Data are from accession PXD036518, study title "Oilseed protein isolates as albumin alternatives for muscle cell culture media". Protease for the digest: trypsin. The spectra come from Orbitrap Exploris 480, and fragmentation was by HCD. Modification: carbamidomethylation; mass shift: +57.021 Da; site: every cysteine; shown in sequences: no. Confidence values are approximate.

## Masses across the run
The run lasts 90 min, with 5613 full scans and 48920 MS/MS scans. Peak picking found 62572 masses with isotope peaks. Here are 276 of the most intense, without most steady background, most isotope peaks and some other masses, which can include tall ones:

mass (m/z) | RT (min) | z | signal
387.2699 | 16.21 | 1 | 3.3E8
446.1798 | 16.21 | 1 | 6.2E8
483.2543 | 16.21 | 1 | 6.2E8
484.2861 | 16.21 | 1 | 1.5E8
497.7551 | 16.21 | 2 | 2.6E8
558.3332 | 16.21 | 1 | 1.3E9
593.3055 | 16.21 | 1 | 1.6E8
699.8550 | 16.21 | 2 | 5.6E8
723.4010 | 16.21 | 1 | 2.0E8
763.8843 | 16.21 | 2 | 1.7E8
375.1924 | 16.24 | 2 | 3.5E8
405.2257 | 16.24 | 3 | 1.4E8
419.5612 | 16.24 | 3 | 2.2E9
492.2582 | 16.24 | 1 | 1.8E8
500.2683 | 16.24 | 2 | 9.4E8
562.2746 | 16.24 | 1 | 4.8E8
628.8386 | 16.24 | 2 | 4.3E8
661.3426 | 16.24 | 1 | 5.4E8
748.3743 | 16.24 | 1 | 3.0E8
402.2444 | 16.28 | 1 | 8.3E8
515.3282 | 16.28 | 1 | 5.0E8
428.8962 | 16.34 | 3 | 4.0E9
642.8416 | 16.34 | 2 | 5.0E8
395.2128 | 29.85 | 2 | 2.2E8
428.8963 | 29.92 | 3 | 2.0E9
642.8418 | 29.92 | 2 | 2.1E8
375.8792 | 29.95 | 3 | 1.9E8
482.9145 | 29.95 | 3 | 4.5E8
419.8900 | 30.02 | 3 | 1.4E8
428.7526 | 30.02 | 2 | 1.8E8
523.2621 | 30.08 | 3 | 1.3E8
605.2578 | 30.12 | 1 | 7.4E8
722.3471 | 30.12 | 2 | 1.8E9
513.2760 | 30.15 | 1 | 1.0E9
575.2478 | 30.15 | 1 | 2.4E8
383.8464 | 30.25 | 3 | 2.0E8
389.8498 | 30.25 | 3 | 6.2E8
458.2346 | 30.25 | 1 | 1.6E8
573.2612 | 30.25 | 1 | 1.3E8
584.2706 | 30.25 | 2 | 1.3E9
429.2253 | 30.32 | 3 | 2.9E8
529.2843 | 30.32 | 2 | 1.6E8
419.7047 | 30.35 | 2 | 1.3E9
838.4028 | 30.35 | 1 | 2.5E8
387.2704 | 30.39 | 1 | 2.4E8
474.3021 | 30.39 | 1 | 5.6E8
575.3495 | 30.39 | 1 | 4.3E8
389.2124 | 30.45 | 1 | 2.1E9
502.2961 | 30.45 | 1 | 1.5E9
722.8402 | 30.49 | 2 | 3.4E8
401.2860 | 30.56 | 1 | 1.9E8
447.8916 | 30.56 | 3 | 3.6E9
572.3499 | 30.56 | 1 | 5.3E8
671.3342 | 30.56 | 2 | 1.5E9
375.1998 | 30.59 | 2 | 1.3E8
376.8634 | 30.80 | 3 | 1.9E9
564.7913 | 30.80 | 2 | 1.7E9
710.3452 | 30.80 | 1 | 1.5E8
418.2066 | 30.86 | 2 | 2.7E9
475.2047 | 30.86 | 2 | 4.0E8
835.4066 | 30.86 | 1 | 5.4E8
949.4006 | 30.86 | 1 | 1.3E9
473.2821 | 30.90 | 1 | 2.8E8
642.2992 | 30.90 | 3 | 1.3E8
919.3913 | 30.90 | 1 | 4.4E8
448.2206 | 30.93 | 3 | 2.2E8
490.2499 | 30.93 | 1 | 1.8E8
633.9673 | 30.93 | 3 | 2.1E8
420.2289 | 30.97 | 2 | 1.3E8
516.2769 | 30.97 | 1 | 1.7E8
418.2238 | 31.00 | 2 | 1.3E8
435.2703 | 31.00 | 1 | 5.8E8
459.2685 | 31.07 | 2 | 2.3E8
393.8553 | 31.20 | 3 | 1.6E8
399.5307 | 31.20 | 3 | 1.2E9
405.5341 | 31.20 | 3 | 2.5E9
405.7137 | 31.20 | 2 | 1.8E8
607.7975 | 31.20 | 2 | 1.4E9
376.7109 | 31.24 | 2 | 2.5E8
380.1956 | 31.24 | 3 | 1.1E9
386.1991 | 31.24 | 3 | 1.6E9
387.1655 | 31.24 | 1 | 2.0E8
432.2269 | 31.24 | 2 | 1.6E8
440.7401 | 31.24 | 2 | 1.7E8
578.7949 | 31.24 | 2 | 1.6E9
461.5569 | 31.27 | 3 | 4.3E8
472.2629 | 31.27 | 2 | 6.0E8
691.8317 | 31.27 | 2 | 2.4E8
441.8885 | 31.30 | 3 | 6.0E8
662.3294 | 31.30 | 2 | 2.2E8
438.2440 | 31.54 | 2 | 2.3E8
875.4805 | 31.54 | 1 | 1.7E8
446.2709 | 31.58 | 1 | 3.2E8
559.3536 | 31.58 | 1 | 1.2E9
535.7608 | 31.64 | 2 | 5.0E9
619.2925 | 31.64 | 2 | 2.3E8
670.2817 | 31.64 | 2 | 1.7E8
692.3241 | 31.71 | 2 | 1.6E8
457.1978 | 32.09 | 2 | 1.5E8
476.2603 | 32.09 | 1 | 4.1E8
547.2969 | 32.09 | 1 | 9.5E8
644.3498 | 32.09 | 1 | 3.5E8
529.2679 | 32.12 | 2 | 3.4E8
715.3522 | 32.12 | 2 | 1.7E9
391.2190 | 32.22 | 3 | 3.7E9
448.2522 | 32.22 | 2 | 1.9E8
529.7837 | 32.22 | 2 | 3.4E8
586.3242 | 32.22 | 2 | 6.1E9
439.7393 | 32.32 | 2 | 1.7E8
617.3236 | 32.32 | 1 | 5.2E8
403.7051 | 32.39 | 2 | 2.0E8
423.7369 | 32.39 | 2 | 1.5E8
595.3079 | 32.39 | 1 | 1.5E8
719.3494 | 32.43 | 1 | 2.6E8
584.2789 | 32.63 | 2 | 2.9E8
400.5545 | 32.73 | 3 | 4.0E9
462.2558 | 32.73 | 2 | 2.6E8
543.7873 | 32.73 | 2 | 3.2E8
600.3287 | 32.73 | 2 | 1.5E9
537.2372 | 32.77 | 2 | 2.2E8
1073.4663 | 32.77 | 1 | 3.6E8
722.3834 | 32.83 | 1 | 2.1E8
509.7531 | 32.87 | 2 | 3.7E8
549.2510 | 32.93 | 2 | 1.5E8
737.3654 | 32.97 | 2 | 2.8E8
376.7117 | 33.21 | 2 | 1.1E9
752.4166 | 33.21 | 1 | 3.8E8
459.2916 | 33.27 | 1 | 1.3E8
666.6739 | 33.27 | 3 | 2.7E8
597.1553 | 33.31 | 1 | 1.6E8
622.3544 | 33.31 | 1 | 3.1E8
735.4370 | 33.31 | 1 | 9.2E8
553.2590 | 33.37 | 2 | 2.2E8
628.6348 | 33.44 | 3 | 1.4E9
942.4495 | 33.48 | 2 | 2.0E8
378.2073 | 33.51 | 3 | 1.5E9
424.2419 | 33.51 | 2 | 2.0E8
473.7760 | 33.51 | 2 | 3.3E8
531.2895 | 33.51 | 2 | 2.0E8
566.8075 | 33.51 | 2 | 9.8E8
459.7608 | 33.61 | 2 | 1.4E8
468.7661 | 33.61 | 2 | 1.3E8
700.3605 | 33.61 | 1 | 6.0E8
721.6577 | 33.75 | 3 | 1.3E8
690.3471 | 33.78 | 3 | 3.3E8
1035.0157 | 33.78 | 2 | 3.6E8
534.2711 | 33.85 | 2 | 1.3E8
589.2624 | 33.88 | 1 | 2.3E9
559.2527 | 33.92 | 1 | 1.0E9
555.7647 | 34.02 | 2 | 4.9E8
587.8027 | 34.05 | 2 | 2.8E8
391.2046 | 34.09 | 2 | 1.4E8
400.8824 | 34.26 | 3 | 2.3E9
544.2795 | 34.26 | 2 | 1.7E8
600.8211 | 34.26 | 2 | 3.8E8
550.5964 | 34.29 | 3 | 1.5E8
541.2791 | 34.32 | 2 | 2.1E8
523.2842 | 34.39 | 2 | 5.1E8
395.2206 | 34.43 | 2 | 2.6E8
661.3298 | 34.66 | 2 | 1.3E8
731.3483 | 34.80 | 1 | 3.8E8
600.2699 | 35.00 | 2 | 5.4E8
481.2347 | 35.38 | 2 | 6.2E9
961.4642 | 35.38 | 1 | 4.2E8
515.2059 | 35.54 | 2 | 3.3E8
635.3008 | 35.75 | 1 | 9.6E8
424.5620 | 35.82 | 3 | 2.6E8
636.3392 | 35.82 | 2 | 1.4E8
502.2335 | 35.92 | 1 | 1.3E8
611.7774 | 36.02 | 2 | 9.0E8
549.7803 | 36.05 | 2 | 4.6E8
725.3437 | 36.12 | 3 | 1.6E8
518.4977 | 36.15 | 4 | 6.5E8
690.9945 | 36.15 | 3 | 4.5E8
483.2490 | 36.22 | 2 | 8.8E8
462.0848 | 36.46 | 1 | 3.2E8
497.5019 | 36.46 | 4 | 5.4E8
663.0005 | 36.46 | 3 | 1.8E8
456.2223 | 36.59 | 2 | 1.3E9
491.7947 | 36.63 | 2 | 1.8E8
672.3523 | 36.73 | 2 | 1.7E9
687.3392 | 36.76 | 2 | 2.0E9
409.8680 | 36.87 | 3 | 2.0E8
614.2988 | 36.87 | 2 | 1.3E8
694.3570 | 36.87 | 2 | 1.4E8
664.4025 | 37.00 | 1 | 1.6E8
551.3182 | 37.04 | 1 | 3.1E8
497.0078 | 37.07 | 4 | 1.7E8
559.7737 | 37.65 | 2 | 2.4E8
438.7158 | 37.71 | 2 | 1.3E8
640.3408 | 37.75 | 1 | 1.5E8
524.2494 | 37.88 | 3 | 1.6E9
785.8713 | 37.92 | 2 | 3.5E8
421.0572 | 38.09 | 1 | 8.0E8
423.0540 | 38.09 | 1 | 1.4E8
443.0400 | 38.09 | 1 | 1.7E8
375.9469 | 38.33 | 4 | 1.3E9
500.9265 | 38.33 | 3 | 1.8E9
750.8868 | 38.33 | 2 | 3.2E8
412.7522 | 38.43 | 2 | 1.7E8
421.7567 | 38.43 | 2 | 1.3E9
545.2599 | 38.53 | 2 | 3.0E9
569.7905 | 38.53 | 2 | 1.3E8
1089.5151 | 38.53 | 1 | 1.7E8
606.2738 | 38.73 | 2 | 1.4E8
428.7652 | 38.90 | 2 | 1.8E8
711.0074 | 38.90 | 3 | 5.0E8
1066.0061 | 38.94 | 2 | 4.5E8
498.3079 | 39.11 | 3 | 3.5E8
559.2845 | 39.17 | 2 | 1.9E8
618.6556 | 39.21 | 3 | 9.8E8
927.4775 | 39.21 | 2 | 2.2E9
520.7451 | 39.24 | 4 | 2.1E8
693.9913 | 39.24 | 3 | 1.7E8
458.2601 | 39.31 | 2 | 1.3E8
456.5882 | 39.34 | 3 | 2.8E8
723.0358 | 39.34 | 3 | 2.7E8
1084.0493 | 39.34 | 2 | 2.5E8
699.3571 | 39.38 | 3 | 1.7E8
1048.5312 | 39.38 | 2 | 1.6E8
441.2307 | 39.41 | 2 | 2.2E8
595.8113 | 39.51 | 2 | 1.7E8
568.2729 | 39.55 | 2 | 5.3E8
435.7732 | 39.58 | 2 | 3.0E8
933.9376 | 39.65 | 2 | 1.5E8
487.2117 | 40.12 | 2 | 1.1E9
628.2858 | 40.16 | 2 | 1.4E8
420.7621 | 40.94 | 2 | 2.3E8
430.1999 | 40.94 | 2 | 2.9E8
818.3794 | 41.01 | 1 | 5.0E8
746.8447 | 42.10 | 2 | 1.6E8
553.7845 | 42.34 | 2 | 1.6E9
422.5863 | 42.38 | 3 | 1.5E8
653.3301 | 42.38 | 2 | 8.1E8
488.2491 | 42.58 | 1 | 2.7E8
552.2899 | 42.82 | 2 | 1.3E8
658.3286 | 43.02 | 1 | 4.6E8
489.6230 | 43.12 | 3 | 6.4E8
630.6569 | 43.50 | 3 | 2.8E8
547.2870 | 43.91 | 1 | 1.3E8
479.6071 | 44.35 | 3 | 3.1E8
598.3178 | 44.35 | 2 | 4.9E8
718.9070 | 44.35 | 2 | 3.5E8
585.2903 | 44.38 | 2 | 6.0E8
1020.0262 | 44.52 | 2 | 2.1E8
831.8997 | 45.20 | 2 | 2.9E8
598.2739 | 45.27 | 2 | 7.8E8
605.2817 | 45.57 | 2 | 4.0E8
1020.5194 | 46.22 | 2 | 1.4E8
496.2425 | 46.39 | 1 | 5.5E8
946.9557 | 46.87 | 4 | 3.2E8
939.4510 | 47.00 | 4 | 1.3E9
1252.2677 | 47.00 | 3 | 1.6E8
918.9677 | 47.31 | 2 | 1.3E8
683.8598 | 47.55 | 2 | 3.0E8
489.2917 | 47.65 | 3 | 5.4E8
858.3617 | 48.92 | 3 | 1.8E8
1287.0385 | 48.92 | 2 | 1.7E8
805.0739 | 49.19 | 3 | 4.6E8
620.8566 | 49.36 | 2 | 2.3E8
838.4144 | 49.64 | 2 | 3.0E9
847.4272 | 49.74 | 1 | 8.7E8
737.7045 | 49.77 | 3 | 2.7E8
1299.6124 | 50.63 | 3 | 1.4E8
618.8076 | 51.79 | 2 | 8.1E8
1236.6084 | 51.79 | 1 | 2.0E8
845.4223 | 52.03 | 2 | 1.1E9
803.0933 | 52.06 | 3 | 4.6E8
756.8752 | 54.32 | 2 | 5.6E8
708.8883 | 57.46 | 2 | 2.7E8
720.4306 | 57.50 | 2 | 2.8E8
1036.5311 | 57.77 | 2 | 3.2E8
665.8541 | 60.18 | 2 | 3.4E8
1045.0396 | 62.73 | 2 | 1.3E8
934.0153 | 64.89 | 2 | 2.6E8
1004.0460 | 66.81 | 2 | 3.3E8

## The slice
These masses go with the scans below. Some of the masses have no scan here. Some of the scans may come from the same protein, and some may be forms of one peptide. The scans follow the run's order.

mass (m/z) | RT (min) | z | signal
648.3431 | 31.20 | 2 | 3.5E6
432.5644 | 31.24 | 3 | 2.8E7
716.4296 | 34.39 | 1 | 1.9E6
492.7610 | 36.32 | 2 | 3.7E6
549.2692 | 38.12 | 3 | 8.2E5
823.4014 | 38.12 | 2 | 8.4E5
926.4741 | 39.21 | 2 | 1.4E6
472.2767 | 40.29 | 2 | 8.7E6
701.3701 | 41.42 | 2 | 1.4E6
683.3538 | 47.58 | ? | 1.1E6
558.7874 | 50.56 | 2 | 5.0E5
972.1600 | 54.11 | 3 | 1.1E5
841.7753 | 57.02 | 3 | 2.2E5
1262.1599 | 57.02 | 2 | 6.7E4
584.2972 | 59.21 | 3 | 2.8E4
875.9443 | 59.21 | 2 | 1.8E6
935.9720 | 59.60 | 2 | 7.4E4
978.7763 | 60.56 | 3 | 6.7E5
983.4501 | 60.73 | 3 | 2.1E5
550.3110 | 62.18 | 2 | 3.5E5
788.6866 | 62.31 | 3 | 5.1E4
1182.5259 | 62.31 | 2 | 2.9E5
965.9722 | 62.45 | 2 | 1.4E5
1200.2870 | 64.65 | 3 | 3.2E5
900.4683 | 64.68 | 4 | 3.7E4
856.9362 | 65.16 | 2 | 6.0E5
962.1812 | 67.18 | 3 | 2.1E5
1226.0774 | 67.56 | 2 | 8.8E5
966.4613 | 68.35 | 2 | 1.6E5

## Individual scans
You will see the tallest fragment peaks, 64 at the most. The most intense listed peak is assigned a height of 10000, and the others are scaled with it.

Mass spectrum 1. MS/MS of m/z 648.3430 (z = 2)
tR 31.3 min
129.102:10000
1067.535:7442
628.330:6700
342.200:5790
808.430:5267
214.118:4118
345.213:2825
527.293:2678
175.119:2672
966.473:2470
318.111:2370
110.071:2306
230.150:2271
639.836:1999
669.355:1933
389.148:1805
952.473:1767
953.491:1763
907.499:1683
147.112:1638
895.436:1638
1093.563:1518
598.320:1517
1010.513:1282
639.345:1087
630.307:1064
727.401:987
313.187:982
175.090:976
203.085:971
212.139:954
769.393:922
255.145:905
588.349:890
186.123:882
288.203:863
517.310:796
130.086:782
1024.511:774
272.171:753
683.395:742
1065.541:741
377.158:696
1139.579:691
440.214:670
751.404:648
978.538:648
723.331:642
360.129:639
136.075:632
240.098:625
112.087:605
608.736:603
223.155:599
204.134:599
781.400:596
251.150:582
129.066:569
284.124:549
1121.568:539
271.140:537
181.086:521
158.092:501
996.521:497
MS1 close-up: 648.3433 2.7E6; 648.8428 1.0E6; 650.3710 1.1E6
Sequences that fit: {"VNVANDRPSAPR": 0.99}
Annotated peaks: [(112.087, "immonium R-NH3"), (158.092, "y1-NH3"), (175.119, "y1"), (186.123, "a2"), (214.118, "b2"), (255.145, "y2-NH3"), (272.171, "y2"), (313.187, "b3"), (342.200, "y6²⁺"), (527.293, "y5"), (639.836, "precursor-NH3²⁺"), (683.395, "y6"), (769.393, "b7"), (781.400, "y7-NH3"), (895.436, "y8-NH3"), (966.473, "y9-NH3"), (996.521, "a10"), (1024.511, "b10"), (1065.541, "y10-NH3"), (1121.568, "b11")]

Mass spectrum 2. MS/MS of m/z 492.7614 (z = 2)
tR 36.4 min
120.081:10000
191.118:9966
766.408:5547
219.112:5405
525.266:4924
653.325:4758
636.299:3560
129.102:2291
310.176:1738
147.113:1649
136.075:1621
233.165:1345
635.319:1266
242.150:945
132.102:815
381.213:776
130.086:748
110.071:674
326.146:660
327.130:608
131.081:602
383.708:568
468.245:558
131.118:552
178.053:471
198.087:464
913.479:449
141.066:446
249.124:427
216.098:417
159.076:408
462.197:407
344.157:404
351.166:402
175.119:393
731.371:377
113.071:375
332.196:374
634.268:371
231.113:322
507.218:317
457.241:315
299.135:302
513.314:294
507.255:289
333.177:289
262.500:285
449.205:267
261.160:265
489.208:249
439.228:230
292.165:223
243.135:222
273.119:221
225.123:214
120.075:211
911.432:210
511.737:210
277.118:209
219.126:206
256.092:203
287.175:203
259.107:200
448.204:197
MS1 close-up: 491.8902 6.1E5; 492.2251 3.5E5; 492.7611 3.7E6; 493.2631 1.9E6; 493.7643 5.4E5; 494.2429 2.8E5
Sequences that fit: {"AFIQGSAYK": 0.99}
Annotated peaks: [(120.081, "immonium F"), (129.102, "y1-H2O"), (130.086, "y1-NH3"), (131.081, "internal-SA-CO"), (136.075, "immonium Y"), (141.066, "internal-SA-H2O"), (147.113, "y1"), (159.076, "internal-SA"), (191.118, "a2"), (198.087, "internal-GSA-H2O"), (216.098, "internal-GSA"), (219.112, "b2"), (233.165, "internal-FI-CO"), (242.150, "internal-IQ"), (261.160, "internal-FI"), (273.119, "internal-QGS"), (292.165, "y2-H2O"), (310.176, "y2"), (332.196, "b3"), (344.157, "internal-QGSA"), (381.213, "y3"), (383.708, "y7²⁺"), (457.241, "y8²⁺"), (468.245, "y4"), (507.255, "y5-H2O"), (525.266, "y5"), (635.319, "y6-H2O"), (636.299, "y6-NH3"), (653.325, "y6"), (766.408, "y7"), (913.479, "y8")]

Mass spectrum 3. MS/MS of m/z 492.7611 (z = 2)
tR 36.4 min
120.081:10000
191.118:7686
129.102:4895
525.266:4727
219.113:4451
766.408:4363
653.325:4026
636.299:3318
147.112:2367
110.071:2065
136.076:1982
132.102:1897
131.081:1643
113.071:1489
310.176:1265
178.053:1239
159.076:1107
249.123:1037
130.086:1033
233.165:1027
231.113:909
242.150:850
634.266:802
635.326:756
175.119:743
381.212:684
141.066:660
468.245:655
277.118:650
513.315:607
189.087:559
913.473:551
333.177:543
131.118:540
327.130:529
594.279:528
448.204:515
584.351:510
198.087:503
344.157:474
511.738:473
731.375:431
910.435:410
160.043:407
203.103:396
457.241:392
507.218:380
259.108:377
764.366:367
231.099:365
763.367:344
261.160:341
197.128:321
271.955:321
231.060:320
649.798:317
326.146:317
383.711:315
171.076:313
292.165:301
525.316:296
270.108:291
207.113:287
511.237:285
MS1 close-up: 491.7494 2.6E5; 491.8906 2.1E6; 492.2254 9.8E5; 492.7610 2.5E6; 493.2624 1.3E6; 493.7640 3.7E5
Same precursor as scan 2 and at about the same time. Recurring here: that scan's y3, y4, y5, y6, y7, y7²⁺, y8 and y8²⁺.
Sequences that fit: {"AFIQGSAYK": 0.99}
Annotated peaks: [(120.081, "immonium F"), (129.102, "y1-H2O"), (130.086, "y1-NH3"), (131.081, "internal-SA-CO"), (136.076, "immonium Y"), (141.066, "internal-SA-H2O"), (147.112, "y1"), (159.076, "internal-SA"), (191.118, "a2"), (219.113, "b2"), (233.165, "internal-FI-CO"), (242.150, "internal-IQ"), (261.160, "internal-FI"), (292.165, "y2-H2O"), (310.176, "y2"), (344.157, "internal-QGSA"), (381.212, "y3"), (383.711, "y7²⁺"), (457.241, "y8²⁺"), (468.245, "y4"), (525.266, "y5"), (636.299, "y6-NH3"), (653.325, "y6"), (766.408, "y7"), (913.473, "y8")]

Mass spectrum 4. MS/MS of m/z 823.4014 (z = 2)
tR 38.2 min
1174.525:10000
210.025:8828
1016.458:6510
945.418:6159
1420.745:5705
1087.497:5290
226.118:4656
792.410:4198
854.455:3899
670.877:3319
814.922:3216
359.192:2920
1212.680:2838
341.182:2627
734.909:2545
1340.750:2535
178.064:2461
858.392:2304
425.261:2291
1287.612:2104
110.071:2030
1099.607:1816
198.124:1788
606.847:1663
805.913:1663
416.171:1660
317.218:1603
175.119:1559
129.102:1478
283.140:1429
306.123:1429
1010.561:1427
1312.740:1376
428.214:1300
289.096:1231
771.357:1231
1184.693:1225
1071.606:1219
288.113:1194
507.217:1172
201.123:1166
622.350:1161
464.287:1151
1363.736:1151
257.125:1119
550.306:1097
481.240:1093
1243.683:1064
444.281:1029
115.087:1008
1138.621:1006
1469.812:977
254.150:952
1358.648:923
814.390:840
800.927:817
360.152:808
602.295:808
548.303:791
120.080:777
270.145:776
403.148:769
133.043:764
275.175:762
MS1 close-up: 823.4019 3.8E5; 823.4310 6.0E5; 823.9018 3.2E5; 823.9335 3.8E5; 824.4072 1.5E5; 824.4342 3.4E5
Sequences that fit: {"LSSALSAASSACDHIR": 0.99}
Annotated peaks: [(110.071, "immonium H"), (133.043, "immonium C(cam)"), (175.119, "y1"), (201.123, "b2"), (270.145, "b3-H2O"), (341.182, "b4-H2O"), (359.192, "b4"), (425.261, "y3"), (771.357, "y6"), (814.390, "precursor-H2O²⁺"), (858.392, "y7"), (945.418, "y8"), (1016.458, "y9"), (1087.497, "y10"), (1174.525, "y11"), (1287.612, "y12"), (1358.648, "y13")]

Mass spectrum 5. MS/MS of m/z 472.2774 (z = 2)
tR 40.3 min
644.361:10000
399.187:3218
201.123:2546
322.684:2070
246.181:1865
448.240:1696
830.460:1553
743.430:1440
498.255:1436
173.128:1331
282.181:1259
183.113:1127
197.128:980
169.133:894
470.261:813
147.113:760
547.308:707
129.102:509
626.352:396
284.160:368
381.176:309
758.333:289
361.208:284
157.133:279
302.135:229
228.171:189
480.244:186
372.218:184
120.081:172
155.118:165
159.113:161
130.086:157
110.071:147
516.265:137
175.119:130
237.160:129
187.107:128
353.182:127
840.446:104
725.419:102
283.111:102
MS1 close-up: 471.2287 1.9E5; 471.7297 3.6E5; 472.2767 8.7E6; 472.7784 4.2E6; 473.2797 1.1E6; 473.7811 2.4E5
Sequences that fit: {"LSVPVSDVK": 0.99}
Annotated peaks: [(129.102, "y1-H2O"), (130.086, "y1-NH3"), (147.113, "y1"), (159.113, "internal-SV-CO"), (169.133, "internal-VP-CO"), (173.128, "a2"), (183.113, "b2-H2O"), (187.107, "internal-SV"), (197.128, "internal-VP"), (201.123, "b2"), (228.171, "y2-H2O"), (246.181, "y2"), (282.181, "b3-H2O"), (284.160, "internal-SVP"), (302.135, "internal-VSD"), (322.684, "y6²⁺"), (361.208, "y3"), (372.218, "y7²⁺"), (399.187, "internal-PVSD"), (448.240, "y4"), (498.255, "internal-PVSDV"), (547.308, "y5"), (626.352, "y6-H2O"), (644.361, "y6"), (725.419, "y7-H2O"), (743.430, "y7"), (830.460, "y8")]

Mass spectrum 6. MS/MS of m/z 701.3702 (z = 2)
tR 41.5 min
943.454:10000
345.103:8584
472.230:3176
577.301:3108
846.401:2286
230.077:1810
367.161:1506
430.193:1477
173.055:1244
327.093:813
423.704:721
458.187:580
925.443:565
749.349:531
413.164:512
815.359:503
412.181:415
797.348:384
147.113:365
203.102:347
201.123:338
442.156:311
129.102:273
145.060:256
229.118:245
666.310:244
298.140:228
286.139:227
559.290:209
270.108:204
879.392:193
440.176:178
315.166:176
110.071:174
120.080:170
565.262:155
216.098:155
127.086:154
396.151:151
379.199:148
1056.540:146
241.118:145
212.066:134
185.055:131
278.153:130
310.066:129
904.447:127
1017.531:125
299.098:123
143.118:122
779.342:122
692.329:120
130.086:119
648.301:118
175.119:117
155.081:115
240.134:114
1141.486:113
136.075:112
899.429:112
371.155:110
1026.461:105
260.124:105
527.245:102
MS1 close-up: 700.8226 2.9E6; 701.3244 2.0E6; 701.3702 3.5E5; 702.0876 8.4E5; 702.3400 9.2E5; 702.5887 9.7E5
Sequences that fit: {"GLDVIQQAQSGTGK": 0.70}
Annotated peaks: [(129.102, "y1-H2O"), (130.086, "y1-NH3"), (143.118, "a2"), (147.113, "y1"), (286.139, "b3"), (904.447, "y9"), (1017.531, "y10")]
Looks chimeric with: DGGDIPPGDPTTMK/2 at m/z 700.82, with b2 173.055, b3 230.077, y2 278.153, b4 345.103, y3 379.199, b5 458.187, y5 577.301, y6 692.329, y7 749.349, y8 846.401, y9 943.454, y10 1056.540

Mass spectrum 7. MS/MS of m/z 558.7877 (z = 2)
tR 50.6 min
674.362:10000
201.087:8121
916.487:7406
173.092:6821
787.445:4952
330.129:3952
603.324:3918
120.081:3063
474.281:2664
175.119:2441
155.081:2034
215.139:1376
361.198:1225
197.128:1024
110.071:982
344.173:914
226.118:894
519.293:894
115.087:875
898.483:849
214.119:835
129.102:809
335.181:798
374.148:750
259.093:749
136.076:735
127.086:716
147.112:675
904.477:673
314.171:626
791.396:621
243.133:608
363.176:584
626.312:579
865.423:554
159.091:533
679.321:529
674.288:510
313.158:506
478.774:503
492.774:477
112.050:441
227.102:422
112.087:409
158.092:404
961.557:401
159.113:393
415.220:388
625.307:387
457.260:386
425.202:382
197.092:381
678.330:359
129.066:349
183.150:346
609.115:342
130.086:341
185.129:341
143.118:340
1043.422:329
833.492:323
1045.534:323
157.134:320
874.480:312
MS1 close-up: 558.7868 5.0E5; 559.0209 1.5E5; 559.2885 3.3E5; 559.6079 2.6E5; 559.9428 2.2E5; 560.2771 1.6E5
Sequences that fit: {"AEEIAELWR": 0.99}
Annotated peaks: [(112.087, "immonium R-NH3"), (157.134, "internal-IA-CO"), (158.092, "y1-NH3"), (159.091, "immonium W"), (173.092, "a2"), (175.119, "y1"), (185.129, "internal-IA"), (201.087, "b2"), (215.139, "internal-EI-CO"), (243.133, "internal-EI"), (259.093, "internal-EE"), (314.171, "internal-EIA"), (330.129, "b3"), (344.173, "y2-NH3"), (361.198, "y2"), (425.202, "b4-H2O"), (457.260, "y3-NH3"), (474.281, "y3"), (603.324, "y4"), (674.362, "y5"), (787.445, "y6"), (898.483, "y7-H2O"), (916.487, "y7"), (1045.534, "y8")]

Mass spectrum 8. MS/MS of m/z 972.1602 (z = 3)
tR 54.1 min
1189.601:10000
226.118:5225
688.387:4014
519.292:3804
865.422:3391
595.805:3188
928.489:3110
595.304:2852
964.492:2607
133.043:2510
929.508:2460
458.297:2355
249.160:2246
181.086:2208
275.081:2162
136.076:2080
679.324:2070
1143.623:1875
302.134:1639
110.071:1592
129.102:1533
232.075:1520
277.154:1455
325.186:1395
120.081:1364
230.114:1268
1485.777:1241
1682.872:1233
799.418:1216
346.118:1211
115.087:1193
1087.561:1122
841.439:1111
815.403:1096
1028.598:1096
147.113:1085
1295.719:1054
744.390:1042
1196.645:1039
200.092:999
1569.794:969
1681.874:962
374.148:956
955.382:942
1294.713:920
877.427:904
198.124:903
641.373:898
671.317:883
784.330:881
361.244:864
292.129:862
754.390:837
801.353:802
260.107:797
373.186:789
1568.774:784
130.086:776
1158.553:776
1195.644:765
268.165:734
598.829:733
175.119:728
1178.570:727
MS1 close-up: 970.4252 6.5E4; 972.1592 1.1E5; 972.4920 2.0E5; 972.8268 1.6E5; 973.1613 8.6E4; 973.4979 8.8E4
Sequences that fit: not identified

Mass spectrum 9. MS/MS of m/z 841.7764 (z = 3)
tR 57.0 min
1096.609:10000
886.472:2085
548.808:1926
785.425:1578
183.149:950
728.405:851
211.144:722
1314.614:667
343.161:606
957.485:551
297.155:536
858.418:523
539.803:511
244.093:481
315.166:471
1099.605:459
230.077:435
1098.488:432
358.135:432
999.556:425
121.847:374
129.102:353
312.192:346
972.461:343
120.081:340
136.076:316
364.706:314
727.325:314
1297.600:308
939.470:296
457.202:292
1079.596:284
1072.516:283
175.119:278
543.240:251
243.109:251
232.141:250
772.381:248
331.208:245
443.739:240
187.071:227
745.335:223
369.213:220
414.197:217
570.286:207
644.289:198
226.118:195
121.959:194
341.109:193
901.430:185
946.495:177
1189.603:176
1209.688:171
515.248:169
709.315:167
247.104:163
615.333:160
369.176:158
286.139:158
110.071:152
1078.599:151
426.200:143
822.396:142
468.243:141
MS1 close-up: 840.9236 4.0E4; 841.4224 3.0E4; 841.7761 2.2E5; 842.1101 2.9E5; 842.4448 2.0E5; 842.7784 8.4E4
Sequences that fit: {"ADGVAETTLVDNQIPLTGPNSVVGR": 0.99}
Annotated peaks: [(175.119, "y1"), (183.149, "internal-IP-CO"), (187.071, "b2"), (211.144, "internal-IP"), (230.077, "internal-DN"), (232.141, "y2"), (243.109, "internal-NQ"), (244.093, "b3"), (312.192, "internal-PLT"), (315.166, "a4"), (331.208, "y3"), (343.161, "b4"), (358.135, "internal-DNQ"), (364.706, "y7²⁺"), (369.213, "internal-PLTG"), (414.197, "b5"), (443.739, "y9²⁺"), (457.202, "internal-VDNQ"), (515.248, "a6"), (539.803, "y11-H2O²⁺"), (543.240, "b6"), (548.808, "y11²⁺"), (644.289, "b7"), (727.325, "b8-H2O"), (728.405, "y7"), (745.335, "b8"), (785.425, "y8"), (858.418, "b9"), (886.472, "y9"), (939.470, "b10-H2O"), (957.485, "b10"), (999.556, "y10"), (1072.516, "b11"), (1078.599, "y11-H2O"), (1096.609, "y11"), (1209.688, "y12"), (1297.600, "b13-NH3"), (1314.614, "b13")]

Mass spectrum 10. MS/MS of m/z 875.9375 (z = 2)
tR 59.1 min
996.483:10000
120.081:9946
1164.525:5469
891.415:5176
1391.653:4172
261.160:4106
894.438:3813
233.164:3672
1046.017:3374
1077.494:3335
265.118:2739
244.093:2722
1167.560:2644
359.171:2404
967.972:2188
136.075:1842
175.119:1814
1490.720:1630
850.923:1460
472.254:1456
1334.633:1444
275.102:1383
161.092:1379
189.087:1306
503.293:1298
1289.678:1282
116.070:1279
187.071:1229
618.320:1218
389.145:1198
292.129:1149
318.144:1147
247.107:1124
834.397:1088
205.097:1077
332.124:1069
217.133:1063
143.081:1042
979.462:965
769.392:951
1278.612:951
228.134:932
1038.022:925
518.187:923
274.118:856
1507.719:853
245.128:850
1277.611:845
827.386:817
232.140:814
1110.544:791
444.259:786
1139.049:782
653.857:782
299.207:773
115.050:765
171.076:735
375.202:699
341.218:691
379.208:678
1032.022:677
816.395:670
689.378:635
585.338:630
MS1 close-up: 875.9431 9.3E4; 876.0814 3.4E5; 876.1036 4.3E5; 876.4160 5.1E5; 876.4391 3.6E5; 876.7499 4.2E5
Sequences that fit: {"LFVGGLSWGTDDQSLR": 0.99}
Annotated peaks: [(120.081, "immonium F"), (175.119, "y1"), (228.134, "internal-GGL"), (233.164, "a2"), (261.160, "b2"), (503.293, "y4"), (618.320, "y5"), (834.397, "y7"), (891.415, "y8"), (1077.494, "y9"), (1164.525, "y10"), (1277.611, "y11"), (1278.612, "y11 isotope"), (1334.633, "y12"), (1391.653, "y13"), (1490.720, "y14")]

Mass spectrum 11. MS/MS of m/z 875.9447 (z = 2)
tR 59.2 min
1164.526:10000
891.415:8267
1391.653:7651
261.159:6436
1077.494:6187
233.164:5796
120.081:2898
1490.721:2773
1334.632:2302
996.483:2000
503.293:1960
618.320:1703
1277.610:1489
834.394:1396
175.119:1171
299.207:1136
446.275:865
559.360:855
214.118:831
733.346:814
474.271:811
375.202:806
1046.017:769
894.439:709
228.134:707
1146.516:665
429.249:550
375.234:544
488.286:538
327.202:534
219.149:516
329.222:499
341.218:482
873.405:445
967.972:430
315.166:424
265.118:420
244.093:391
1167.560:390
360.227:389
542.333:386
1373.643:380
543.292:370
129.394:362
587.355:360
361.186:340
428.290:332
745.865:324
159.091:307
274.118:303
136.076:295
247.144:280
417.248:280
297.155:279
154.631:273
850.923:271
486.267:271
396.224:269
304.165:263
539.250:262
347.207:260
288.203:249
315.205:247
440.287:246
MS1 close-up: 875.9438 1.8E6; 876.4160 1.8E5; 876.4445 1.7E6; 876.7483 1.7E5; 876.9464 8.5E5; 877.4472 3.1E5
The same precursor as scan 10 and at about the same time. Recurring here: scan 10's y7, y8, y9, y10, y11, y12, y13 and y14.
Sequences that fit: {"LFVGGLSWGTDDQSLR": 0.99}
Annotated peaks: [(120.081, "immonium F"), (159.091, "immonium W"), (175.119, "y1"), (214.118, "internal-VGG"), (219.149, "internal-FV-CO"), (228.134, "internal-GGL"), (233.164, "a2"), (244.093, "internal-DQ"), (247.144, "internal-FV"), (261.159, "b2"), (274.118, "internal-SW"), (288.203, "y2"), (304.165, "internal-FVG"), (315.166, "internal-GGLS"), (327.202, "internal-VGGL"), (360.227, "b3"), (361.186, "internal-FVGG"), (375.234, "y3"), (417.248, "b4"), (446.275, "a5"), (474.271, "b5"), (486.267, "y4-NH3"), (503.293, "y4"), (539.250, "y9²⁺"), (559.360, "a6"), (587.355, "b6"), (618.320, "y5"), (733.346, "y6"), (745.865, "y14²⁺"), (834.394, "y7"), (873.405, "y8-H2O"), (891.415, "y8"), (1077.494, "y9"), (1146.516, "y10-H2O"), (1164.526, "y10"), (1277.610, "y11"), (1334.632, "y12"), (1373.643, "y13-H2O"), (1391.653, "y13"), (1490.721, "y14")]

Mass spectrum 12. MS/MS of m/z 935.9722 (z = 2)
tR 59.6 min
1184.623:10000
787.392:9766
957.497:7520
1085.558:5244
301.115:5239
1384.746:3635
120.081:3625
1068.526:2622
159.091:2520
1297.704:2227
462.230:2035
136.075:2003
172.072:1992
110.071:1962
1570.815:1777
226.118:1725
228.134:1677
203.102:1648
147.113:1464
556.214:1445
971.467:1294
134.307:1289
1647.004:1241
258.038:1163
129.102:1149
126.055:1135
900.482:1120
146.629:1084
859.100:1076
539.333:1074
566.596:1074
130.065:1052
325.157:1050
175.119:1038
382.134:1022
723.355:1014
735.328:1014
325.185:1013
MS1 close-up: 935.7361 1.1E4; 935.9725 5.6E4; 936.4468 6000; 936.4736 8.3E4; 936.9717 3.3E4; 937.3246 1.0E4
Sequences that fit: {"NGEWSIVQGLPIDEASR": 0.99}
Annotated peaks: [(159.091, "immonium W"), (172.072, "b2"), (175.119, "y1"), (228.134, "internal-VQ"), (301.115, "b3"), (462.230, "y4"), (556.214, "b5-H2O"), (787.392, "y7"), (900.482, "y8"), (957.497, "y9"), (971.467, "b9"), (1068.526, "y10-NH3"), (1085.558, "y10"), (1184.623, "y11"), (1297.704, "y12"), (1384.746, "y13"), (1570.815, "y14")]

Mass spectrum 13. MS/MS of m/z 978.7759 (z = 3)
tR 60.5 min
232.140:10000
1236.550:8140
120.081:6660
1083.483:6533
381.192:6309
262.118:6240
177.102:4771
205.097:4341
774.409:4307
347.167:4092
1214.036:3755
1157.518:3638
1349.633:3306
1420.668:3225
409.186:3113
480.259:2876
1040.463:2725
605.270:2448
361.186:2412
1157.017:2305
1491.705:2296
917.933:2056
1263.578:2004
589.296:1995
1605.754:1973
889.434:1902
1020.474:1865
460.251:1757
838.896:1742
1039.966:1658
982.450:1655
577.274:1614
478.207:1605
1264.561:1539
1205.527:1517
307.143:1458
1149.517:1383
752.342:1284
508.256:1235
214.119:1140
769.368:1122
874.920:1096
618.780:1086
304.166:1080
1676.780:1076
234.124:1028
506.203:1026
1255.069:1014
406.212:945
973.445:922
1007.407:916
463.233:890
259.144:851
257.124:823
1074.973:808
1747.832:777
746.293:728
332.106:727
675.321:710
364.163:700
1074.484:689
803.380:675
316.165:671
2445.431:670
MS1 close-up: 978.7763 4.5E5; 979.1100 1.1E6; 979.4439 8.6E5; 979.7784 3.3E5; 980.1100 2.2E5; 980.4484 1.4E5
Sequences that fit: {"GFGFVNFSDESAANAAISEMDGKELN[+0.9840]GR": 0.99}
Annotated peaks: [(120.081, "immonium F"), (177.102, "a2"), (205.097, "b2"), (214.119, "internal-VN"), (232.140, "y2"), (234.124, "a3"), (257.124, "internal-AAN"), (262.118, "b3"), (304.166, "internal-GFV"), (332.106, "internal-SDE"), (347.167, "y3"), (361.186, "internal-FVN"), (381.192, "a4"), (409.186, "b4"), (460.251, "y4"), (480.259, "a5"), (508.256, "b5"), (589.296, "y5"), (605.270, "b6-NH3"), (618.780, "y11²⁺"), (675.321, "y12²⁺"), (752.342, "b7-NH3"), (769.368, "b7"), (774.409, "y7"), (803.380, "y15²⁺"), (838.896, "y16²⁺"), (889.434, "y8"), (917.933, "y18²⁺"), (973.445, "y19-H2O²⁺"), (982.450, "y19²⁺"), (1020.474, "y9"), (1039.966, "y20²⁺"), (1040.463, "y20²⁺ isotope"), (1074.484, "y21-H2O²⁺"), (1074.973, "y21-NH3²⁺"), (1083.483, "y21²⁺"), (1149.517, "y10"), (1157.017, "y22²⁺"), (1157.518, "y22²⁺ isotope"), (1205.527, "y23-NH3²⁺"), (1214.036, "y23²⁺"), (1236.550, "y11"), (1255.069, "y24-NH3²⁺"), (1263.578, "y24²⁺"), (1349.633, "y12"), (1420.668, "y13"), (1491.705, "y14"), (1605.754, "y15"), (1676.780, "y16"), (1747.832, "y17")]

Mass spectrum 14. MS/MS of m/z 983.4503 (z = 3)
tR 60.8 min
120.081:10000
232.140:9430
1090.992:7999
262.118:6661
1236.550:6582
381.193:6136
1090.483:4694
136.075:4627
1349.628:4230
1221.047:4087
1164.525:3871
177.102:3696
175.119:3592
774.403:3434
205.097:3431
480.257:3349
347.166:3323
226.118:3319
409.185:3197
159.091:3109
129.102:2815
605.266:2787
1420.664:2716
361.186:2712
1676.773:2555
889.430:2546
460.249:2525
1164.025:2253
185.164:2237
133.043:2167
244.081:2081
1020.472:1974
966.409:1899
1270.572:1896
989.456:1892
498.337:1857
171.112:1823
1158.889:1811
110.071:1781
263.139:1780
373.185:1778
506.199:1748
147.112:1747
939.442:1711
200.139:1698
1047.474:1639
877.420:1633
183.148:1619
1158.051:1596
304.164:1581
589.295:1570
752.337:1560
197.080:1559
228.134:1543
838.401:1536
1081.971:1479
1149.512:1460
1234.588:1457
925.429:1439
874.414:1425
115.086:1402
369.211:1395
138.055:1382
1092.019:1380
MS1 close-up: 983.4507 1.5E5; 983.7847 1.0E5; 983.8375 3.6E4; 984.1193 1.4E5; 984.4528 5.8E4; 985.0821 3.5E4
Sequences that fit: {"GFGFVNFSDETAANAAISEMDGKELN[+0.9840]GR": 0.99}
Annotated peaks: [(120.081, "immonium F"), (175.119, "y1"), (177.102, "a2"), (205.097, "b2"), (232.140, "y2"), (262.118, "b3"), (304.164, "internal-GFV"), (347.166, "y3"), (361.186, "internal-FVN"), (381.193, "a4"), (409.185, "b4"), (460.249, "y4"), (589.295, "y5"), (605.266, "b6-NH3"), (752.337, "b7-NH3"), (774.403, "y7"), (874.414, "y17²⁺"), (889.430, "y8"), (989.456, "y19²⁺"), (1020.472, "y9"), (1081.971, "y21-NH3²⁺"), (1090.483, "y21²⁺"), (1090.992, "y21²⁺ isotope"), (1149.512, "y10"), (1164.025, "y22²⁺"), (1164.525, "y22²⁺ isotope"), (1221.047, "y23²⁺"), (1236.550, "y11"), (1270.572, "y24²⁺"), (1349.628, "y12"), (1420.664, "y13"), (1676.773, "y16")]

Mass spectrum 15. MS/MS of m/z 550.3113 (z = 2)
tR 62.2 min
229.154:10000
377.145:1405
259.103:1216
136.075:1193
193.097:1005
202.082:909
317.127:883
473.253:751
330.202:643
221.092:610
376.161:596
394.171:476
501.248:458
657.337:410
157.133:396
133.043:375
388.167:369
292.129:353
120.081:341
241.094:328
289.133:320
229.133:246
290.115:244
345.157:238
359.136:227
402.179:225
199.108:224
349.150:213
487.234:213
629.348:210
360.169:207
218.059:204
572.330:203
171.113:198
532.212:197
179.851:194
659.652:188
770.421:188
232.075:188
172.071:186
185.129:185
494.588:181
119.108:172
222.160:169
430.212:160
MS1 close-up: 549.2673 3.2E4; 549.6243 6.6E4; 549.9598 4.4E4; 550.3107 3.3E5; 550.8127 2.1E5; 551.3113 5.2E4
Sequences that fit: {"LACGVVGLTPL": 0.99}
Annotated peaks: [(133.043, "immonium C(cam)"), (157.133, "a2"), (171.113, "internal-GL"), (185.129, "b2"), (199.108, "internal-TP"), (218.059, "internal-CG"), (229.154, "y2"), (232.075, "internal-AC"), (317.127, "internal-CGV"), (330.202, "y3"), (345.157, "b3"), (388.167, "internal-ACGV"), (402.179, "b4"), (473.253, "a5"), (501.248, "b5"), (657.337, "b7"), (770.421, "b8")]

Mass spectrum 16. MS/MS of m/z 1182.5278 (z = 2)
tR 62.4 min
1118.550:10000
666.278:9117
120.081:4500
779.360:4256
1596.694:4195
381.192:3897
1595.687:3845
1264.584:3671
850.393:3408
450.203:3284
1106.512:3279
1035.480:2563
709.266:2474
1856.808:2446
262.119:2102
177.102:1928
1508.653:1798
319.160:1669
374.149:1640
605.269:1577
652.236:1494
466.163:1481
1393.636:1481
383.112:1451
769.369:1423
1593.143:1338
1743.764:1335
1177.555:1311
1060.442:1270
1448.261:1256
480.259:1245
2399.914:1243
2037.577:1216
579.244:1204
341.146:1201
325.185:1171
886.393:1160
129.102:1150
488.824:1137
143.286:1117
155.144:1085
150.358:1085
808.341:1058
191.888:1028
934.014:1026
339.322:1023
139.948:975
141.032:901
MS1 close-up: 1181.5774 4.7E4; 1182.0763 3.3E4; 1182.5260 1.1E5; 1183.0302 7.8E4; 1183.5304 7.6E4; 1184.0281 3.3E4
Against scan 13, this peptide measures about 570.26 Da lighter. Recurring here: scan 13's b3 and b7. Moved by the same mass: that scan's y8 to 319.160 (y3 here), y9 to 450.203 (y4 here), y10 to 579.244 (y5 here), y11 to 666.278 (y6 here), y12 to 779.360 (y7 here).
Sequences that fit: {"GFGFVNFSDESAANAAISEMDGK": 0.99}
Annotated peaks: [(120.081, "immonium F"), (129.102, "y1-H2O"), (177.102, "a2"), (262.119, "b3"), (319.160, "y3"), (450.203, "y4"), (579.244, "y5"), (605.269, "b6-NH3"), (666.278, "y6"), (769.369, "b7"), (779.360, "y7"), (850.393, "y8"), (1035.480, "y10"), (1106.512, "y11"), (1177.555, "y12"), (1264.584, "y13"), (1393.636, "y14"), (1508.653, "y15"), (1595.687, "y16"), (1596.694, "y16 isotope"), (1856.808, "y18")]

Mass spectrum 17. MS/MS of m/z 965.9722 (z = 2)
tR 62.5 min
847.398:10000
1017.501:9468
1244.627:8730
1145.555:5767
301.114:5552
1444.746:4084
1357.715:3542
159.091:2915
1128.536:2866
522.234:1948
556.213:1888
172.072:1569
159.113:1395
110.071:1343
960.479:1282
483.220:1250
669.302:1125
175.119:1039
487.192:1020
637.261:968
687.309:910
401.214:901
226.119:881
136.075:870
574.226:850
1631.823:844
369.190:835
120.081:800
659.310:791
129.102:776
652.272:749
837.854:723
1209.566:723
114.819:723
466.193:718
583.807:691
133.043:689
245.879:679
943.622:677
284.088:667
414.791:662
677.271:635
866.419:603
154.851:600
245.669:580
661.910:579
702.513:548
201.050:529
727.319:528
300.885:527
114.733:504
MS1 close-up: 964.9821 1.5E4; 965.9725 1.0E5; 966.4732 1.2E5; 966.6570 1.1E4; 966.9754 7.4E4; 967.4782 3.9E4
Sequences that fit: {"NGEWSIVQGLPIDEMSR": 0.99}
Annotated peaks: [(159.091, "immonium W"), (172.072, "b2"), (175.119, "y1"), (284.088, "b3-NH3"), (301.114, "b3"), (487.192, "b4"), (522.234, "y4"), (556.213, "b5-H2O"), (574.226, "b5"), (637.261, "y5"), (659.310, "a6"), (669.302, "b6-H2O"), (687.309, "b6"), (847.398, "y7"), (960.479, "y8"), (1017.501, "y9"), (1128.536, "y10-NH3"), (1145.555, "y10"), (1244.627, "y11"), (1357.715, "y12"), (1444.746, "y13")]

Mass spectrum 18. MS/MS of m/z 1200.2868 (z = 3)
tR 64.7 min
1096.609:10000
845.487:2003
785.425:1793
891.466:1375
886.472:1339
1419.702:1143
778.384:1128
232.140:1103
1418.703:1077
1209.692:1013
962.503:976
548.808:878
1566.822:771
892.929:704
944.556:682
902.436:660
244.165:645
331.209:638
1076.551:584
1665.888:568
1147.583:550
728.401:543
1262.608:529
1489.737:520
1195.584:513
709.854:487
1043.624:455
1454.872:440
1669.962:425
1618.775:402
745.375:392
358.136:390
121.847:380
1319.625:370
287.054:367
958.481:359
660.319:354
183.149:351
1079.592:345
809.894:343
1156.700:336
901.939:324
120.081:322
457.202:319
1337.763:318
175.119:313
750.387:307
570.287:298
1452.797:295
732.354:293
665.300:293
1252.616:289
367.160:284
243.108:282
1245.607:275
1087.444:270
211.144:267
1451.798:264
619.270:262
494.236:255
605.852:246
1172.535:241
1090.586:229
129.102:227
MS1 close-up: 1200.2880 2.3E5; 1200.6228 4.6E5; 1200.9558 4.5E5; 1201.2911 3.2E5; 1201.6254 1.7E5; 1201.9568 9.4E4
Against scan 9, the neutral mass is about 1075.53 Da heavier. Shared peaks include scan 9's y2, y3, y7, y8, y9, y11, y11²⁺ and y12. Moved by the same mass: that scan's b2 to 1262.608 (b13 here), b3 to 1319.625 (b14 here), b4 to 1418.703 (b15 here), b5 to 1489.737 (b16 here), b6 to 1618.775 (b17 here).
Sequences that fit: {"HAGDLGNIIANADGVAETTLVDNQIPLTGPNSVVGR": 0.99}
Annotated peaks: [(175.119, "y1"), (183.149, "internal-IP-CO"), (211.144, "internal-IP"), (232.140, "y2"), (243.108, "internal-NQ"), (331.209, "y3"), (358.136, "internal-DNQ"), (457.202, "internal-VDNQ"), (494.236, "b5"), (548.808, "y11²⁺"), (660.319, "b14²⁺"), (665.300, "b7"), (709.854, "b15²⁺"), (728.401, "y7"), (745.375, "b16²⁺"), (750.387, "a8"), (778.384, "b8"), (785.425, "y8"), (809.894, "b17²⁺"), (886.472, "y9"), (891.466, "b9"), (901.939, "b19-H2O²⁺"), (902.436, "b19-H2O²⁺ isotope"), (958.481, "b20-H2O²⁺"), (962.503, "b10"), (1076.551, "b11"), (1079.592, "y11-NH3"), (1096.609, "y11"), (1147.583, "b12"), (1195.584, "b24²⁺"), (1209.692, "y12"), (1262.608, "b13"), (1319.625, "b14"), (1337.763, "y13"), (1418.703, "b15"), (1419.702, "b15 isotope"), (1451.798, "y14"), (1452.797, "y14 isotope"), (1489.737, "b16"), (1566.822, "y15"), (1618.775, "b17"), (1665.888, "y16")]

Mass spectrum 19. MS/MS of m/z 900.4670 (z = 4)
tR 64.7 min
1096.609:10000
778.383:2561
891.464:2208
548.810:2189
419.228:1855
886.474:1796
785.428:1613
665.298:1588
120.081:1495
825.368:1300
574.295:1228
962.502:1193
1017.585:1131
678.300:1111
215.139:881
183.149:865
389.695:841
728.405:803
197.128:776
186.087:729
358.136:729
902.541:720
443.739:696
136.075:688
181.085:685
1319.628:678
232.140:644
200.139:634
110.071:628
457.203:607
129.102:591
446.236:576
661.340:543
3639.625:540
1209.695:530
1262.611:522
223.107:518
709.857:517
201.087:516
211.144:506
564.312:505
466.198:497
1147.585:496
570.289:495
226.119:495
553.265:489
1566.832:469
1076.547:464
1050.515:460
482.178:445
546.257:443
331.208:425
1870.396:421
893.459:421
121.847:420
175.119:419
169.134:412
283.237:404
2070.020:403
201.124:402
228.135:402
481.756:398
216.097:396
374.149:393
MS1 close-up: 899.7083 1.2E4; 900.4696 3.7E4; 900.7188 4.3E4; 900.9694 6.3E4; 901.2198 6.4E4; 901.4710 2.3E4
The same neutral mass as scan 18, in a different charge state and at about the same time. Shared peaks include that scan's y3, y7, y8, y9, y11, y11²⁺, y12 and y15.
Sequences that fit: {"HAGDLGNIIANADGVAETTLVDNQIPLTGPNSVVGR": 0.99}
Annotated peaks: [(110.071, "immonium H"), (175.119, "y1"), (183.149, "internal-IP-CO"), (186.087, "internal-AN"), (197.128, "internal-TL-H2O"), (200.139, "internal-NI-CO"), (201.087, "internal-AE"), (211.144, "internal-IP"), (215.139, "internal-TL"), (228.135, "internal-NI"), (232.140, "y2"), (331.208, "y3"), (358.136, "internal-DNQ"), (389.695, "b8²⁺"), (443.739, "y9²⁺"), (446.236, "b9²⁺"), (457.203, "internal-VDNQ"), (481.756, "b10²⁺"), (548.810, "y11²⁺"), (574.295, "b12²⁺"), (665.298, "b7"), (709.857, "b15²⁺"), (728.405, "y7"), (778.383, "b8"), (785.428, "y8"), (886.474, "y9"), (891.464, "b9"), (962.502, "b10"), (1076.547, "b11"), (1096.609, "y11"), (1147.585, "b12"), (1209.695, "y12"), (1262.611, "b13"), (1319.628, "b14"), (1566.832, "y15")]

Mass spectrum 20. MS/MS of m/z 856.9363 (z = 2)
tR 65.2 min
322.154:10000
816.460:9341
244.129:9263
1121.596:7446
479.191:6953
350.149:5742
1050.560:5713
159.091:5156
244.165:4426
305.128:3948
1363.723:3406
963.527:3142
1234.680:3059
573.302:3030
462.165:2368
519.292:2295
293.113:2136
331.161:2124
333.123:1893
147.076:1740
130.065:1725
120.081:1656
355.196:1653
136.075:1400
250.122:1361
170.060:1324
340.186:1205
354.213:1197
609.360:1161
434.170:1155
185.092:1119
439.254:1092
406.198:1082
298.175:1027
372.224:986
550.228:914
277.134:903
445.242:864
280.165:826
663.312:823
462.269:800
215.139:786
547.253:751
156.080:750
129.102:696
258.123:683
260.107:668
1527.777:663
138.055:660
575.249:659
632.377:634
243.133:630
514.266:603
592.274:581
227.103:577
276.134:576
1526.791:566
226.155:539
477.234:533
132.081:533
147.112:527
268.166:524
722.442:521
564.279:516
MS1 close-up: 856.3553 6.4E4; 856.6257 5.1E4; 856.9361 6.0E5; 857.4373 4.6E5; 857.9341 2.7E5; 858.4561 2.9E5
Sequences that fit: {"WYEIASFPSIFQPK": 0.99}
Annotated peaks: [(120.081, "immonium F"), (129.102, "y1-H2O"), (136.075, "immonium Y"), (147.112, "y1"), (159.091, "immonium W"), (185.092, "internal-PS"), (215.139, "internal-EI-CO"), (226.155, "y2-H2O"), (243.133, "internal-EI"), (244.165, "y2"), (276.134, "internal-FQ"), (280.165, "internal-PSI-H2O"), (293.113, "internal-YE"), (298.175, "internal-PSI"), (322.154, "a2"), (350.149, "b2"), (354.213, "y3-H2O"), (355.196, "y3-NH3"), (372.224, "y3"), (406.198, "internal-YEI"), (445.242, "internal-FPSI"), (477.234, "internal-YEIA"), (479.191, "b3"), (519.292, "y4"), (564.279, "a4"), (573.302, "internal-PSIFQ"), (592.274, "b4"), (632.377, "y5"), (663.312, "b5"), (816.460, "y7"), (963.527, "y8"), (1050.560, "y9"), (1121.596, "y10"), (1234.680, "y11"), (1363.723, "y12"), (1526.791, "y13")]

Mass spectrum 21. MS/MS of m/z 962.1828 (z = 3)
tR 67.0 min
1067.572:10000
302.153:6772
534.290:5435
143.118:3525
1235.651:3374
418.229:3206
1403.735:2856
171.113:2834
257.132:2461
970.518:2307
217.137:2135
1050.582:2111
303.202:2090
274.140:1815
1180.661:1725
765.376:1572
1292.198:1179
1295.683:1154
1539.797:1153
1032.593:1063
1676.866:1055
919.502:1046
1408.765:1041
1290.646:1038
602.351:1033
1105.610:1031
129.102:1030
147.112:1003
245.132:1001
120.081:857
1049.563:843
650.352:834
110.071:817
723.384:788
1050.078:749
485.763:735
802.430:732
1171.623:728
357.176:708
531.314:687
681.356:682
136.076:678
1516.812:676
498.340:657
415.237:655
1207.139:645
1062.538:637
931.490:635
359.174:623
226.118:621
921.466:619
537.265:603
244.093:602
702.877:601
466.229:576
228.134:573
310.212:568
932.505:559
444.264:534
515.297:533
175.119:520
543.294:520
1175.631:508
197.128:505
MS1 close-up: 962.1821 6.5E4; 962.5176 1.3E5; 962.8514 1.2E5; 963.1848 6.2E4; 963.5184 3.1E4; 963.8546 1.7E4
Sequences that fit: {"GIMLGADQPVILHMLDIPPAAEALN[+0.9840]GVK": 0.99}
Annotated peaks: [(110.071, "immonium H"), (129.102, "y1-H2O"), (143.118, "a2"), (147.112, "y1"), (171.113, "b2"), (197.128, "internal-PV"), (217.137, "internal-IM-CO"), (226.118, "internal-QP"), (244.093, "internal-DQ"), (245.132, "internal-IM"), (302.153, "b3"), (303.202, "y3"), (310.212, "internal-PVI"), (357.176, "internal-LGAD"), (415.237, "b4"), (418.229, "y4"), (466.229, "internal-PPAAE"), (485.763, "y10²⁺"), (515.297, "a6"), (531.314, "y5"), (534.290, "y11²⁺"), (537.265, "internal-PPAAEA"), (543.294, "b6"), (602.351, "y6"), (802.430, "y8"), (970.518, "y10"), (1049.563, "y11-H2O"), (1050.078, "y20²⁺"), (1067.572, "y11"), (1171.623, "y22²⁺"), (1180.661, "y12"), (1207.139, "y23²⁺"), (1235.651, "y24²⁺"), (1292.198, "y25²⁺"), (1295.683, "y13"), (1408.765, "y14"), (1539.797, "y15"), (1676.866, "y16")]

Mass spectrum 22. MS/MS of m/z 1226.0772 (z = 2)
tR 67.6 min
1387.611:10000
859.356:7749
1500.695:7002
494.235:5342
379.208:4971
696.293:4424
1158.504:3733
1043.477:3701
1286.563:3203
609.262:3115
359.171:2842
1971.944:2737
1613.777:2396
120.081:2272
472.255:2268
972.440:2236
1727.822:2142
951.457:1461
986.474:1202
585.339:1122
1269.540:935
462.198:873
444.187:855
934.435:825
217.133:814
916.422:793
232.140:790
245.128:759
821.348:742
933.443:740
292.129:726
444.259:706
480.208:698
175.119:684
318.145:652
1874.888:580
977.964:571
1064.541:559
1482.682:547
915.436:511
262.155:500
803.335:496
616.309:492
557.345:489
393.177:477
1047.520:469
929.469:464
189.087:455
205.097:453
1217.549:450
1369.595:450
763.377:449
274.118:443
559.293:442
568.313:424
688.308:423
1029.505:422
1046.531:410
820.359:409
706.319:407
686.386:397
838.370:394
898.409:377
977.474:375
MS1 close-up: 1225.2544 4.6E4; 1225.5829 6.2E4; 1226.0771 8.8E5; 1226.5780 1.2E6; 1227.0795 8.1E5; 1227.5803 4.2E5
Sequences that fit: no confident match
Several fragments fit a peptide of similar m/z: STFGSPFNLLTQDAIYSNDFGR/2 at m/z 1225.58, with y1 175.119, b2 189.087, y2 232.140, y3 379.208, b4 393.177, b5 480.208, y4 494.235, b8 838.370, b9 951.457, b10 1064.541

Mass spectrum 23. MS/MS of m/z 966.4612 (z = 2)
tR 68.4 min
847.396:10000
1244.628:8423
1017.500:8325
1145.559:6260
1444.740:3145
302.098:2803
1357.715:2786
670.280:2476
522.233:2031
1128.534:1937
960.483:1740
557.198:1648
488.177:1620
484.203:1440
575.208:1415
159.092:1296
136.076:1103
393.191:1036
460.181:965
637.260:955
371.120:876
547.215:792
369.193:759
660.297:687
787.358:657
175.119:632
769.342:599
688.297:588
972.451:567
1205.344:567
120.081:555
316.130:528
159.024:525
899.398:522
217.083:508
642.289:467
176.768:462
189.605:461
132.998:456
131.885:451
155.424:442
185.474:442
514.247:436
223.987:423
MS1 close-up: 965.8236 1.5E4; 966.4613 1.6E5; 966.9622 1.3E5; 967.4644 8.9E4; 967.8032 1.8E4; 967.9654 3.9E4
Against scan 17, the neutral mass is about 0.98 Da heavier. Shared peaks include scan 17's y5, y7, y8, y9, y10, y11, y12 and y13. Shifted by that mass: that scan's b3 to 302.098, b4 to 488.177, b5 to 575.208, b6 to 688.297.
Sequences that fit: {"N[+0.9840]GEWSIVQGLPIDEMSR": 0.99}
Annotated peaks: [(159.092, "immonium W"), (175.119, "y1"), (302.098, "b3"), (316.130, "internal-EW"), (393.191, "y3"), (460.181, "a4"), (488.177, "b4"), (522.233, "y4"), (547.215, "a5"), (557.198, "b5-H2O"), (575.208, "b5"), (637.260, "y5"), (660.297, "a6"), (670.280, "b6-H2O"), (688.297, "b6"), (787.358, "b7"), (847.396, "y7"), (960.483, "y8"), (1017.500, "y9"), (1128.534, "y10-NH3"), (1145.559, "y10"), (1244.628, "y11"), (1357.715, "y12"), (1444.740, "y13")]

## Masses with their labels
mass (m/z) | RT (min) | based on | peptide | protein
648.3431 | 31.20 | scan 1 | VNVANDRPSAPR | BnaCnng24070D protein (A0A078IPS0)
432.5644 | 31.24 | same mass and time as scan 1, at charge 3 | VNVANDRPSAPR | BnaCnng24070D protein (A0A078IPS0)
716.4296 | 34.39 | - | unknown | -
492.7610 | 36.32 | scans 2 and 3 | AFIQGSAYK | hypothetical protein (A0A816WQS1)
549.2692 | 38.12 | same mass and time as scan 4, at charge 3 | LSSALSAASSACDHIR | malate dehydrogenase (A0ABQ8BL81)
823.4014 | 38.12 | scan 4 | LSSALSAASSACDHIR | malate dehydrogenase (A0ABQ8BL81)
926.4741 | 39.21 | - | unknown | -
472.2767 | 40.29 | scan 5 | LSVPVSDVK | malate dehydrogenase (A0ABQ8BL81)
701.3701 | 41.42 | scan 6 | GLDVIQQAQSGTGK (uncertain) | RNA helicase (A0ABQ8DFQ3), if the peptide is right
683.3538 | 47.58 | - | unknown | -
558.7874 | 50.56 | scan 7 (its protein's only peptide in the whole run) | AEEIAELWR | HD domain-containing protein (A0ABQ8DKF3) (rests on one peptide)
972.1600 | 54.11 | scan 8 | unknown | -
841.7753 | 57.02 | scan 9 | ADGVAETTLVDNQIPLTGPNSVVGR | Superoxide dismutase [Cu-Zn] (A0ABQ8DL42)
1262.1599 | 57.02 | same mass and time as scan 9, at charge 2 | ADGVAETTLVDNQIPLTGPNSVVGR | Superoxide dismutase [Cu-Zn] (A0ABQ8DL42)
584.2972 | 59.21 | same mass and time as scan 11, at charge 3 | LFVGGLSWGTDDQSLR | BnaCnng24070D protein (A0A078IPS0)
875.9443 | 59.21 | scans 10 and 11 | LFVGGLSWGTDDQSLR | BnaCnng24070D protein (A0A078IPS0)
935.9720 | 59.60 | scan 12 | NGEWSIVQGLPIDEASR | a variant or close relative of malate dehydrogenase (A0ABQ8BL81)
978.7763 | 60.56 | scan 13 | GFGFVNFSDESAANAAISEMDGKELN[+0.9840]GR | BnaCnng24070D protein (A0A078IPS0)
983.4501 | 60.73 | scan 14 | GFGFVNFSDETAANAAISEMDGKELN[+0.9840]GR | a variant or close relative of BnaCnng24070D protein (A0A078IPS0)
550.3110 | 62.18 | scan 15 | LACGVVGLTPL | Superoxide dismutase [Cu-Zn] (A0ABQ8DL42)
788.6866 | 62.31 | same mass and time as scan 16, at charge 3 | GFGFVNFSDESAANAAISEMDGK | BnaCnng24070D protein (A0A078IPS0)
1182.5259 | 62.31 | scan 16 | GFGFVNFSDESAANAAISEMDGK | BnaCnng24070D protein (A0A078IPS0)
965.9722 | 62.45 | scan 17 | NGEWSIVQGLPIDEMSR | malate dehydrogenase (A0ABQ8BL81)
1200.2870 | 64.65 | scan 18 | HAGDLGNIIANADGVAETTLVDNQIPLTGPNSVVGR | Superoxide dismutase [Cu-Zn] (A0ABQ8DL42)
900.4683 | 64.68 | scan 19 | HAGDLGNIIANADGVAETTLVDNQIPLTGPNSVVGR | Superoxide dismutase [Cu-Zn] (A0ABQ8DL42)
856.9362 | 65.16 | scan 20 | WYEIASFPSIFQPK | hypothetical protein (A0A816WQS1)
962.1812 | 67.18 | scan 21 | GIMLGADQPVILHMLDIPPAAEALN[+0.9840]GVK | malate dehydrogenase (A0ABQ8BL81)
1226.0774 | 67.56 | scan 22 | unknown | -
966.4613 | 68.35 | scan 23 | N[+0.9840]GEWSIVQGLPIDEMSR | malate dehydrogenase (A0ABQ8BL81)

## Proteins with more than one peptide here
- Scans 1, 10, 11, 13, 14 and 16: 5 peptides of BnaCnng24070D protein (BnaCnng24070D, A0A078IPS0) or of its close relatives.
- Scans 2, 3 and 20: 2 peptides of hypothetical protein (DARMORV10_A02P07990.1, A0A816WQS1). These scans cover residues 91-104 and 134-142 of its 255 residues.
- Scans 4, 5, 12, 17, 21 and 23: 5 peptides of malate dehydrogenase (HID58_037396, A0ABQ8BL81) or of its close relatives.
- Scans 9, 15, 18 and 19: 3 peptides of Superoxide dismutase [Cu-Zn] (HID58_015670, A0ABQ8DL42). These scans cover residues 134-169 and 198-208 of its 208 residues.